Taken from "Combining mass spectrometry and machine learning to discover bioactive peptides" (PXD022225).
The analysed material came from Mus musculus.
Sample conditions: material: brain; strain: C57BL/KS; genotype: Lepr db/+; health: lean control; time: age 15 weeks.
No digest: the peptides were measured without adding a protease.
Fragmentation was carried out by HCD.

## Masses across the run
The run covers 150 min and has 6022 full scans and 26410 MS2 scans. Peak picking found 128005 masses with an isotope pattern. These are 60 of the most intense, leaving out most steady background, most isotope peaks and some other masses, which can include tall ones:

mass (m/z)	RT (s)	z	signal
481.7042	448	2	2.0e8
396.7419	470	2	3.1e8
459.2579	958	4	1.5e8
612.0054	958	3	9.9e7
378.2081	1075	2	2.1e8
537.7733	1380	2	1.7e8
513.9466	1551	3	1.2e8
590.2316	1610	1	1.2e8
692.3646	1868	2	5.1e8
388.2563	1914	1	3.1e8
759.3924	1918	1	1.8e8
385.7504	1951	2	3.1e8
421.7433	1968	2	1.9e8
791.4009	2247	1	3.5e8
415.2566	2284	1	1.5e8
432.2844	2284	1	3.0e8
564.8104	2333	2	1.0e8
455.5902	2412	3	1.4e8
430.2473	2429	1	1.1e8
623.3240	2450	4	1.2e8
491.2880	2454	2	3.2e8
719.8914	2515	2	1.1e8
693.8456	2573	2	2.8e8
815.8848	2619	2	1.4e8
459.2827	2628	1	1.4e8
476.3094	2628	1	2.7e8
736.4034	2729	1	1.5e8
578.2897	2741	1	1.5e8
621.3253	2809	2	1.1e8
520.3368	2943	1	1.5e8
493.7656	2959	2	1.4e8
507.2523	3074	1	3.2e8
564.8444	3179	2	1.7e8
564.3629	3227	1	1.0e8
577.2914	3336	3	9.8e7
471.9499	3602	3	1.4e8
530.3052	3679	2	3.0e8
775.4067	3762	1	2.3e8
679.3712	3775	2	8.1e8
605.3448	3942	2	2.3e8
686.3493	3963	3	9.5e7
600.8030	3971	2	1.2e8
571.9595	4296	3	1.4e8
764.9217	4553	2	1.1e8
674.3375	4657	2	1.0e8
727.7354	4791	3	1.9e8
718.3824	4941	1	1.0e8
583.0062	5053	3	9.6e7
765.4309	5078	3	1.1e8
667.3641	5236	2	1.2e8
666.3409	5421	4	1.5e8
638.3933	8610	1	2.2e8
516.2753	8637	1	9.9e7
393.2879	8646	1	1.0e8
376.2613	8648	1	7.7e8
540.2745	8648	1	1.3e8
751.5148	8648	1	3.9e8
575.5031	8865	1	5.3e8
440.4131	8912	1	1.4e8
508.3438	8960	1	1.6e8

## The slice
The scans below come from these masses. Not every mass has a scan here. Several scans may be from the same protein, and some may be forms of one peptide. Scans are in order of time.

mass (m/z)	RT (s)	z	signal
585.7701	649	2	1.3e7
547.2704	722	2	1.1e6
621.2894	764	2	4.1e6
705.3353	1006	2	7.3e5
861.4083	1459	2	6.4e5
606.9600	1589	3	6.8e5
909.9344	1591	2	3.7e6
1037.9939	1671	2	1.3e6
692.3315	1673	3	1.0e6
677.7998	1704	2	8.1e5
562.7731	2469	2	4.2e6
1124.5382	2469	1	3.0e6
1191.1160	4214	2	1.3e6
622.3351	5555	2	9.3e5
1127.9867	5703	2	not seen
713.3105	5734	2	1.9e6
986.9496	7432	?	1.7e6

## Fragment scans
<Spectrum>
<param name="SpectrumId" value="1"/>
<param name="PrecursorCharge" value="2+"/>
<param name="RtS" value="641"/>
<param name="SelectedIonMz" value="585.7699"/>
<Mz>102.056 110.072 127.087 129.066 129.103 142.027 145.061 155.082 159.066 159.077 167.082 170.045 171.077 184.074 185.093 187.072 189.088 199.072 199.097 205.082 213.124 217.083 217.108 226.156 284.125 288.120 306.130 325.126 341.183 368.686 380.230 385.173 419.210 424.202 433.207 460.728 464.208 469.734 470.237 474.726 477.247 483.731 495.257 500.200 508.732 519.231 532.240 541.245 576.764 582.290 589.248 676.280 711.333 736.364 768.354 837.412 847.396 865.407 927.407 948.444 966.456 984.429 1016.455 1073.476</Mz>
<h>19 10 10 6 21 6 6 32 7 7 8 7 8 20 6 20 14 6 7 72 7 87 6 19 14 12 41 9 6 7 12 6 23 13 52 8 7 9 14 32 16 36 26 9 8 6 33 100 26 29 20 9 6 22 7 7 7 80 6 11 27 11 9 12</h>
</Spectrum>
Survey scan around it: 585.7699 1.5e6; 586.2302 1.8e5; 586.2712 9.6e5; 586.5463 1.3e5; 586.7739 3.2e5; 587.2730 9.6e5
Peaks accounted for: y2+ = 205.082, y3+ = 306.130, y6+ = 589.248, y7+ = 676.280, y10+ = 1016.455, y10++ = 508.732, y11+ = 1073.476, b2+ = 155.082, b4+ = 380.230, b5+ = 495.257, b6+ = 582.290, b8+ = 736.364, b8++ = 368.686, b9+ = 865.407, b9++ = 433.207, b10+ = 966.456, b10++ = 483.731, b11++ = 541.245, y2-H2O+ = 187.072, y3-H2O+ = 288.120, b5-H2O+ = 477.247, b9-H2O+ = 847.396, b9-H2O++ = 424.202, b10-H2O+ = 948.444, b10-H2O++ = 474.726, b11-H2O++ = 532.240, a2+ = 127.087, a9+ = 837.412, parent-H2O++ = 576.764, internal-SP-H2O = 167.082, internal-SP = 185.093, internal-TD-CO = 189.088, internal-TD-H2O = 199.072, internal-TD = 217.083, internal-PK = 226.156, internal-PGE = 284.125, internal-PKD = 341.183, internal-PGET = 385.173, internal-PGETD = 500.200, Imm-E = 102.056
Best hit: PGPKDSPGETDA (very high, 99%)

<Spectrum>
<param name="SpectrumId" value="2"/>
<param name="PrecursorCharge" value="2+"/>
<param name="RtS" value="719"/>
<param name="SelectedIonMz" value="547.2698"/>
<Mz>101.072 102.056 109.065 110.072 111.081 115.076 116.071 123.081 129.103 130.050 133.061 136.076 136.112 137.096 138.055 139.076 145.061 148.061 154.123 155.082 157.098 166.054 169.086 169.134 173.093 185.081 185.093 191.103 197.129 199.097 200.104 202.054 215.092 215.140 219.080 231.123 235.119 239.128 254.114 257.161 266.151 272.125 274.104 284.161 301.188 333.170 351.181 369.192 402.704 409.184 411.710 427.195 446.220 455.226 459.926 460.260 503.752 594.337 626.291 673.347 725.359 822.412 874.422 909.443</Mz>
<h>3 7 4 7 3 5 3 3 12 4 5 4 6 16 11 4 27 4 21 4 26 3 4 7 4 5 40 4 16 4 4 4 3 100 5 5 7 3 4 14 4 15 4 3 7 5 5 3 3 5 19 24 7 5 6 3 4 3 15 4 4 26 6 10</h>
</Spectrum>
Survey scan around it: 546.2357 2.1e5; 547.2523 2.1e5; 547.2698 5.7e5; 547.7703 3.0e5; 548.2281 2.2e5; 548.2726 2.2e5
Peaks accounted for: y4+ = 427.195, y6+ = 626.291, y7+ = 725.359, y8+ = 822.412, y8++ = 411.710, y9+ = 909.443, y9++ = 455.226, y10++ = 503.752, b2+ = 185.093, b3+ = 272.125, y4-H2O+ = 409.184, y8-H2O++ = 402.704, y9-H2O++ = 446.220, b3-H2O+ = 254.114, a2+ = 157.098, internal-SPV-H2O = 266.151, internal-SPV = 284.161, Imm-Q = 101.072, Imm-H = 110.072
Best hit: SPSPVAQPHSS (very high, 99%)

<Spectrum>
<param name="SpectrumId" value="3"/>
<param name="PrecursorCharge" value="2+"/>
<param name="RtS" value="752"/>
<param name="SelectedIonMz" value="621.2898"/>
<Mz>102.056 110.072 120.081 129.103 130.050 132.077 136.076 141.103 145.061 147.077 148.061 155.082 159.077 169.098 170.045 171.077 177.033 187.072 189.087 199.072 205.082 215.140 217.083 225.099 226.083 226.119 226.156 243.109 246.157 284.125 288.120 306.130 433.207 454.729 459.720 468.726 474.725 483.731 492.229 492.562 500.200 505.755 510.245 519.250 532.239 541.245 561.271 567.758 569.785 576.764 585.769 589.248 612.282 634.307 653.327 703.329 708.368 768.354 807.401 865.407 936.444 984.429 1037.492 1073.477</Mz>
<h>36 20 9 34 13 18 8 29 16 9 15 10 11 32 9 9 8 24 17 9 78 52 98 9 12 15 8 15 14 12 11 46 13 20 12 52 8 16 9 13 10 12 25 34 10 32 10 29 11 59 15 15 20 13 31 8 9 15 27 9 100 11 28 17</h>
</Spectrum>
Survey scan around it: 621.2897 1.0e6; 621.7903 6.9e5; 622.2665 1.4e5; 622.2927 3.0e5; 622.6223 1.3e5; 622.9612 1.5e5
Against scan 1, the neutral mass is about 71.04 Da heavier. Shared peaks include scan 1's y2+, y3+, y6+ and y11+. Shifted by that mass, divided by the ion's charge: scan 1's b2+ to 226.119 (b3+ here), b6+ to 653.327 (b7+ here), b8+ to 807.401 (b9+ here), b9+ to 936.444 (b10+ here), b9++ to 468.726 (b10++ here).
Peaks accounted for: y2+ = 205.082, y3+ = 306.130, y6+ = 589.248, y11+ = 1073.477, y12++ = 585.769, b2+ = 169.098, b3+ = 226.119, b7+ = 653.327, b9+ = 807.401, b10+ = 936.444, b10++ = 468.726, b11+ = 1037.492, b11++ = 519.250, b12++ = 576.764, y2-H2O+ = 187.072, y3-H2O+ = 288.120, b10-H2O++ = 459.720, b11-H2O++ = 510.245, b12-H2O++ = 567.758, a2+ = 141.103, parent-H2O++ = 612.282, internal-PG = 155.082, internal-TD-CO = 189.087, internal-TD-H2O = 199.072, internal-TD = 217.083, internal-PK = 226.156, internal-PGE = 284.125, internal-PGETD = 500.200, Imm-E = 102.056
Best hit: APGPKDSPGETDA (very high, 99%)

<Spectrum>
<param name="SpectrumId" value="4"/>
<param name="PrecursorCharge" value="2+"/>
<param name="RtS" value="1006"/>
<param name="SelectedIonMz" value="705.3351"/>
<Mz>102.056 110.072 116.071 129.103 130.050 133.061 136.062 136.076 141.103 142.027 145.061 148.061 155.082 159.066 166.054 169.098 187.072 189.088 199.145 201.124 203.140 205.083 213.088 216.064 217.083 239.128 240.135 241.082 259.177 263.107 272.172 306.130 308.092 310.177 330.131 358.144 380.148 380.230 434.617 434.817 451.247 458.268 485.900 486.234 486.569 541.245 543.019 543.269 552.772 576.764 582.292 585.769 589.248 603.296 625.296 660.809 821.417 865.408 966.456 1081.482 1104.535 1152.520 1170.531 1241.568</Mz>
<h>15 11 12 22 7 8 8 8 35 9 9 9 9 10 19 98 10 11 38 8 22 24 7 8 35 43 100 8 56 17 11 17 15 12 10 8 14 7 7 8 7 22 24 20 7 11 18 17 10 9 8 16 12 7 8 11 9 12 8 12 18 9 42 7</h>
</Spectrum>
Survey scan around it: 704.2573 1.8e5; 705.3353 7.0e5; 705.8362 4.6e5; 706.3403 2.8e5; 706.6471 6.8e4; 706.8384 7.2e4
Against scan 3, this peptide measures about 168.09 Da heavier. Recurring here: scan 3's y2+, y3+, y6+ and y12++. Shifted by that mass, divided by the ion's charge: that scan's b7+ to 821.417 (b9+ here), b10+ to 1104.535 (b12+ here), b10++ to 552.772 (b12++ here), b11++ to 603.296 (b13++ here), b12++ to 660.809 (b14++ here).
Peaks accounted for: y2+ = 205.083, y3+ = 306.130, y6+ = 589.248, y12+ = 1170.531, y12++ = 585.769, y13+ = 1241.568, b2+ = 169.098, b3+ = 240.135, b9+ = 821.417, b12+ = 1104.535, b12++ = 552.772, b13++ = 603.296, b14++ = 660.809, y2-H2O+ = 187.072, y12-H2O+ = 1152.520, y12-H2O++ = 576.764, a2+ = 141.103, internal-PG = 155.082, internal-TD-CO = 189.088, internal-TD = 217.083, internal-PGPK = 380.230, internal-PGPKDS = 582.292, Imm-E = 102.056
Best hit: PAAPGPKDSPGETDA (very high, 99%)

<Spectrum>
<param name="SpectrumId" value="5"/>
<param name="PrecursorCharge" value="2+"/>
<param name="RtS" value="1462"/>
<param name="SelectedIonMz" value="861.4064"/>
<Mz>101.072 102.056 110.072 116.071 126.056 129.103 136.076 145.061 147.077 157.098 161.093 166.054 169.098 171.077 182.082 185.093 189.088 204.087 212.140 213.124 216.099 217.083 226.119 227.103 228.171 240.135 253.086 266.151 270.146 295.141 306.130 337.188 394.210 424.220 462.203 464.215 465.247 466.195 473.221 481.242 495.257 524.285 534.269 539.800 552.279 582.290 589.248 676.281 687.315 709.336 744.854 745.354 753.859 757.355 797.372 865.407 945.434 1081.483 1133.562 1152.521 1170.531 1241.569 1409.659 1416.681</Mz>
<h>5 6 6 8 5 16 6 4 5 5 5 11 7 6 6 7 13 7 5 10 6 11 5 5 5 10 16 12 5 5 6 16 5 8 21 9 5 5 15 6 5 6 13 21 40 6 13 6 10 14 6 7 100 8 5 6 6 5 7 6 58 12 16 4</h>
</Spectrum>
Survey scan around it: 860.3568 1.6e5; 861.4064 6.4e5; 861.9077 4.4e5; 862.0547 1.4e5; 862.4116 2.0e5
Against scan 4, the neutral mass is about 312.14 Da heavier. Recurring here: that scan's y3+, y6+, y12+ and y13+. Moved by the same mass: scan 4's b2+ to 481.242 (b6+ here), b3+ to 552.279 (b7+ here), b9+ to 1133.562 (b13+ here), b12+ to 1416.681 (b16+ here).
Peaks accounted for: y3+ = 306.130, y6+ = 589.248, y7+ = 676.281, y12+ = 1170.531, y13+ = 1241.569, y15+ = 1409.659, y16++ = 753.859, y17++ = 797.372, b3+ = 216.099, b6+ = 481.242, b7+ = 552.279, b13+ = 1133.562, b16+ = 1416.681, y12-H2O+ = 1152.521, y16-H2O++ = 744.854, b4-H2O+ = 295.141, b7-H2O+ = 534.269, a2+ = 101.072, a7+ = 524.285, internal-SP-CO = 157.098, internal-PA = 169.098, internal-SP = 185.093, internal-TD-CO = 189.088, internal-TD = 217.083, internal-APG = 226.119, internal-PAA = 240.135, internal-PPA = 266.151, internal-PPAA = 337.188, internal-PAAPG = 394.210, internal-PGPKD = 495.257, internal-PGPKDS = 582.290, Imm-E = 102.056, y16-H2O++ iso1 = 745.354
Best hit: GASPPAAPGPKDSPGETDA (high, 90%)

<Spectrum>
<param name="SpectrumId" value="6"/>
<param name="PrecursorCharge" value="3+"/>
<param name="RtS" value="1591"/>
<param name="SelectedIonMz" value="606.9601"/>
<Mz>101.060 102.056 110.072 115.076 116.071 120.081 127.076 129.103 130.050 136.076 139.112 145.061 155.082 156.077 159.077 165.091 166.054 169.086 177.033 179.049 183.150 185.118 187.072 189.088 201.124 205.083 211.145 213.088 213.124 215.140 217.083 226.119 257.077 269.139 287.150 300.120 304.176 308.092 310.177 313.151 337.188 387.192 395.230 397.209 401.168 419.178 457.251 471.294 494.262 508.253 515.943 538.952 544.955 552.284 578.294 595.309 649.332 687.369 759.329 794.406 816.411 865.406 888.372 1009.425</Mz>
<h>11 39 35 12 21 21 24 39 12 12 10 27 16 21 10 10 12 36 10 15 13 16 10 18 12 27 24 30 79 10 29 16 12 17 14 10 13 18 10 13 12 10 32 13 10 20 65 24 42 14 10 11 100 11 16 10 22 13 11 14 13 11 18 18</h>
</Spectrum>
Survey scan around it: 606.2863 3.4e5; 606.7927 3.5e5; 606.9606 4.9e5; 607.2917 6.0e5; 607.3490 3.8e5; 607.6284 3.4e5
Relative to scan 5, this peptide measures about 97.06 Da heavier. Moved by the same mass: scan 5's b3+ to 313.151 (b4+ here), b6+ to 578.294 (b7+ here), b7+ to 649.332 (b8+ here).
Peaks accounted for: y2+ = 205.083, b2+ = 155.082, b3+ = 226.119, b4+ = 313.151, b7+ = 578.294, b8+ = 649.332, b19++ = 865.406, y2-H2O+ = 187.072, Imm-E = 102.056
Best hit: PGASPPAAPGPKDSPGETDA (high, 90%)

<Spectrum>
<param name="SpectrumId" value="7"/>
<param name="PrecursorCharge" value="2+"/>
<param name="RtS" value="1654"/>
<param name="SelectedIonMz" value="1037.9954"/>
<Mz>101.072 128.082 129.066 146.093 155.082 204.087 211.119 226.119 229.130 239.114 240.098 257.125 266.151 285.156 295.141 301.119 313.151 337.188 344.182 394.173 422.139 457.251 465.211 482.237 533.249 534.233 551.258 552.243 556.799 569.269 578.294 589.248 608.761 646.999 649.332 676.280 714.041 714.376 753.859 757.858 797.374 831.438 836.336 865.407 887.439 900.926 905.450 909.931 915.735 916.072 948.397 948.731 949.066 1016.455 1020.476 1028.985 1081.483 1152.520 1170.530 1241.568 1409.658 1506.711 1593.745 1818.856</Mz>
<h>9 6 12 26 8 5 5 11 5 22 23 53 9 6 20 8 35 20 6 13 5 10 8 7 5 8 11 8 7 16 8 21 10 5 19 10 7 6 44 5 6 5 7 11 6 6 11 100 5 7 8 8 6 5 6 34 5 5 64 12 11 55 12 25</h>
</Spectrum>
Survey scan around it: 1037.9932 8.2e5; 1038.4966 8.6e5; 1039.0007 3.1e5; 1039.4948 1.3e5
Against scan 6, the neutral mass is about 256.12 Da heavier. Shifted by that mass: scan 6's b3+ to 482.237 (b5+ here), b4+ to 569.269 (b6+ here), b8+ to 905.450 (b10+ here).
Peaks accounted for: y6+ = 589.248, y7+ = 676.280, y10+ = 1016.455, y12+ = 1170.530, y13+ = 1241.568, y15+ = 1409.658, y16+ = 1506.711, y16++ = 753.859, y17+ = 1593.745, y17++ = 797.374, y20+ = 1818.856, y20++ = 909.931, b2+ = 257.125, b5+ = 482.237, b6+ = 569.269, b10+ = 905.450, y12-H2O+ = 1152.520, y20-H2O++ = 900.926, b2-H2O+ = 239.114, b2-NH3+ = 240.098, b4-NH3+ = 394.173, b5-NH3+ = 465.211, b6-H2O+ = 551.258, b6-NH3+ = 552.243, b10-H2O+ = 887.439, a1+ = 101.072, a2+ = 229.130, parent-H2O++ = 1028.985, internal-GA = 129.066, internal-PG = 155.082, internal-QP = 226.119, internal-PPA = 266.151, internal-PGAS = 313.151, internal-PPAA = 337.188
Best hit: QQPGASPPAAPGPKDSPGETDA (high, 90%)

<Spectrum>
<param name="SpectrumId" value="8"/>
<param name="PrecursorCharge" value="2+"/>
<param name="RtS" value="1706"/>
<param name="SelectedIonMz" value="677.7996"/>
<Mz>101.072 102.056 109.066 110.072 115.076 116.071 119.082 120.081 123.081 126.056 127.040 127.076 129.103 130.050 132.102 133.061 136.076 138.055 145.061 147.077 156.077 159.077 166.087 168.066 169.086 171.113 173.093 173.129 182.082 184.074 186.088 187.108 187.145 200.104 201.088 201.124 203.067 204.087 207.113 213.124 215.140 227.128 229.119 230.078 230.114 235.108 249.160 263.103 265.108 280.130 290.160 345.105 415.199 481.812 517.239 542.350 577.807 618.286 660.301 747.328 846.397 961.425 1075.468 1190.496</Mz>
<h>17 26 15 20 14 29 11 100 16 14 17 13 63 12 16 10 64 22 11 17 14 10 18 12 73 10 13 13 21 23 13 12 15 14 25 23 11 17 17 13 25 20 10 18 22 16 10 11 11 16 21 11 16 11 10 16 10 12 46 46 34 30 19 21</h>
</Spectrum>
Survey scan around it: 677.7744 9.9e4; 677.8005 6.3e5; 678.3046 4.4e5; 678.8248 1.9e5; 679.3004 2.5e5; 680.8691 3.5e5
Peaks accounted for: y1+ = 166.087, y2+ = 280.130, b2+ = 203.067, b5+ = 517.239, b6+ = 618.286, b7+ = 747.328, b8+ = 846.397, b9+ = 961.425, b10+ = 1075.468, y2-NH3+ = 263.103, Imm-E = 102.056, Imm-F = 120.081
Best hit: SDRSATEVDNNF (very high, 99%)

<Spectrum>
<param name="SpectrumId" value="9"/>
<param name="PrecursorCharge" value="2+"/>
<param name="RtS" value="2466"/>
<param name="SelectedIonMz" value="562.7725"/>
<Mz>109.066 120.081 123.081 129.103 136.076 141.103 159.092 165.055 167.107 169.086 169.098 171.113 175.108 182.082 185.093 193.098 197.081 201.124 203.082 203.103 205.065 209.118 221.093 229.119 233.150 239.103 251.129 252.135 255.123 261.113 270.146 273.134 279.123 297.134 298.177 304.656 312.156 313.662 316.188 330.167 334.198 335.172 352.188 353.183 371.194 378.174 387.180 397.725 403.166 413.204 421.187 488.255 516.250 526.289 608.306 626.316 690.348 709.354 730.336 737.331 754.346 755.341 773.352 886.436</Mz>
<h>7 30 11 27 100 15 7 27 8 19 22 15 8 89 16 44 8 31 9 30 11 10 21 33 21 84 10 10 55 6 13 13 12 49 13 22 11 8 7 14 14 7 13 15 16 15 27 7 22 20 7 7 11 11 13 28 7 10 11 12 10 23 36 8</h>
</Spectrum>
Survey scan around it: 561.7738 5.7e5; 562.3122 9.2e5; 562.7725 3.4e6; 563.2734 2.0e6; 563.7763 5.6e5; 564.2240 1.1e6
Peaks accounted for: y1+ = 182.082, y2+ = 239.103, y3+ = 352.188, y7+ = 754.346, b2+ = 169.098, b3+ = 270.146, b4+ = 371.194, b7+ = 626.316, b8+ = 773.352, b9+ = 886.436, y2-H2O+ = 221.093, y7-CH4SO+ = 690.348, b3-H2O+ = 252.135, b4-H2O+ = 353.183, b7-H2O+ = 608.306, b8-CH4SO+ = 709.354, b8-H2O+ = 755.341, a2+ = 141.103, internal-PTGM[Oxidation] = 403.166, internal-PTGM[Oxidation]I = 516.250, Imm-Y = 136.076
Best hit: PATTPTGM[Oxidation]IGY (very high, 99%)

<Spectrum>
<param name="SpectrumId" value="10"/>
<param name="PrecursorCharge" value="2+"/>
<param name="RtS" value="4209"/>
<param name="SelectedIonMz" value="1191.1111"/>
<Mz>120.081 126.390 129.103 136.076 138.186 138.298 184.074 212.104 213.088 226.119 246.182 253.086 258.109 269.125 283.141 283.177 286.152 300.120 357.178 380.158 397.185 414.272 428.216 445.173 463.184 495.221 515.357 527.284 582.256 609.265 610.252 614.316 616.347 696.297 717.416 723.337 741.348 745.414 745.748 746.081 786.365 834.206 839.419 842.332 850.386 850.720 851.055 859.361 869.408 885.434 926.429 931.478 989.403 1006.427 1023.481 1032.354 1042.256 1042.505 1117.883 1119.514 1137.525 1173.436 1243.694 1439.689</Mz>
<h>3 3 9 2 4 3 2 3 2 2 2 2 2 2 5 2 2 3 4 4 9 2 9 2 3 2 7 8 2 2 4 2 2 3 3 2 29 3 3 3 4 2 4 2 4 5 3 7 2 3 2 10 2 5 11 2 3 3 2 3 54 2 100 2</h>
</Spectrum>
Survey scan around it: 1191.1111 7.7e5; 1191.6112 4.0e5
Peaks accounted for: nothing assigned
Best hit: no reliable match

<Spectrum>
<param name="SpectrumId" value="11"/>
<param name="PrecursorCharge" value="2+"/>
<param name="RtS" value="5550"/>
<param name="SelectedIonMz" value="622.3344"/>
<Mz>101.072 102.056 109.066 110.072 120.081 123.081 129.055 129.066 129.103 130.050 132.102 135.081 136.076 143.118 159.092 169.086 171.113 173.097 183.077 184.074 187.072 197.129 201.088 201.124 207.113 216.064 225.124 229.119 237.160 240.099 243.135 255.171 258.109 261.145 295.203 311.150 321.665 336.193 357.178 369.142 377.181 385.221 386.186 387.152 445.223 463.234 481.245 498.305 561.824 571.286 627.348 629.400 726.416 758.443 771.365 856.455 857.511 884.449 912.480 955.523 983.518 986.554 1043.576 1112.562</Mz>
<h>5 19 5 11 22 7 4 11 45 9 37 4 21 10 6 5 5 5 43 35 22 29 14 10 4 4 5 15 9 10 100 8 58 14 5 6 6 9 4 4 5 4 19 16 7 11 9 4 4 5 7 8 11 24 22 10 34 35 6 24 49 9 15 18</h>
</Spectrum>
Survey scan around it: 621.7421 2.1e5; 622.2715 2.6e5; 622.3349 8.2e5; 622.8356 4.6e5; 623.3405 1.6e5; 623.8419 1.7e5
Peaks accounted for: y1+ = 132.102, y2+ = 261.145, y5+ = 629.400, y6+ = 758.443, y7+ = 857.511, y8+ = 986.554, y9+ = 1043.576, b1+ = 130.050, b2+ = 201.088, b3+ = 258.109, b4+ = 387.152, b7+ = 771.365, b7++ = 386.186, b8+ = 884.449, b9+ = 983.518, b10+ = 1112.562, y2-H2O+ = 243.135, b2-H2O+ = 183.077, b3-H2O+ = 240.099, b4-H2O+ = 369.142, b7-H2O++ = 377.181, a1+ = 102.056, a8+ = 856.455, a9+ = 955.523, internal-AG-CO = 101.072, internal-AG = 129.066, internal-GE = 187.072, internal-EV-CO = 201.124, internal-EV = 229.119, internal-AGEV = 357.178, internal-VER = 385.221, internal-VERL = 498.305
Best hit: [Acetyl]-SAGEVERLVEL (very high, 99%)

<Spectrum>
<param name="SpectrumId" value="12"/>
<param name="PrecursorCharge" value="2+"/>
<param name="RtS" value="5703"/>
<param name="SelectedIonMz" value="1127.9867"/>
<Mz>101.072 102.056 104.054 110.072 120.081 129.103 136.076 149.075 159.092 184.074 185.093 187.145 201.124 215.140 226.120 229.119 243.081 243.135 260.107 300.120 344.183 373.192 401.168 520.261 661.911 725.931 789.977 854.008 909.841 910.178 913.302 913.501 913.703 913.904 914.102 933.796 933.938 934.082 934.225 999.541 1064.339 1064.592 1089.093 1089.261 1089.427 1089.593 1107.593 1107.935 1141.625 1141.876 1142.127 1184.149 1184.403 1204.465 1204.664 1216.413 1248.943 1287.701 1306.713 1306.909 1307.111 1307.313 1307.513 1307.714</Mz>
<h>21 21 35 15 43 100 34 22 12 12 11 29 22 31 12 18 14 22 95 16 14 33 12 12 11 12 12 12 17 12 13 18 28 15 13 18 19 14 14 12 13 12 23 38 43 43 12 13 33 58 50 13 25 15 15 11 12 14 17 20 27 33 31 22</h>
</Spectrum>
Peaks accounted for: nothing assigned
Best hit: no reliable match

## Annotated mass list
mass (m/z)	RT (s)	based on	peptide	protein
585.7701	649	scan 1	PGPKDSPGETDA	Gls
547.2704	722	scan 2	SPSPVAQPHSS	Picalm
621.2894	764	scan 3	APGPKDSPGETDA	Gls
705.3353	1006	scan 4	PAAPGPKDSPGETDA	Gls
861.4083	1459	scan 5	GASPPAAPGPKDSPGETDA	Gls
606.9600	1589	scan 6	PGASPPAAPGPKDSPGETDA	Gls
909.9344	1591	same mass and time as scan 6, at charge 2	PGASPPAAPGPKDSPGETDA	Gls
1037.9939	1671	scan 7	QQPGASPPAAPGPKDSPGETDA	Gls
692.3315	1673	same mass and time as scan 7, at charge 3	QQPGASPPAAPGPKDSPGETDA	Gls
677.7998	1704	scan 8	SDRSATEVDNNF	Fip1l1
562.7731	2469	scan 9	PATTPTGM[Oxidation]IGY	Picalm
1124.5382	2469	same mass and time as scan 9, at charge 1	PATTPTGM[Oxidation]IGY	Picalm
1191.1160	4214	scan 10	unassigned	-
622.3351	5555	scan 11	[Acetyl]-SAGEVERLVEL	Fip1l1
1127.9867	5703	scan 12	unassigned	-
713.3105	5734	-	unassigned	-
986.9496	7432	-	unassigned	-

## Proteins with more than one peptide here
- Scans 1, 3, 4, 5, 6 and 7: 6 peptides of Glutaminase kidney isoform, mitochondrial (Gls, D3Z7P3). These scans cover residues 98-119 of its 674 residues.
- Scans 2 and 9: 2 peptides of Phosphatidylinositol-binding clathrin assembly protein (Picalm, Q7M6Y3). These scans cover residues 472-482 and 609-619 of its 660 residues.
- Scans 8 and 11: 2 peptides of Pre-mRNA 3'-end-processing factor FIP1 (Fip1l1, Q9D824). These scans cover residues 2-12 and 318-329 of its 581 residues.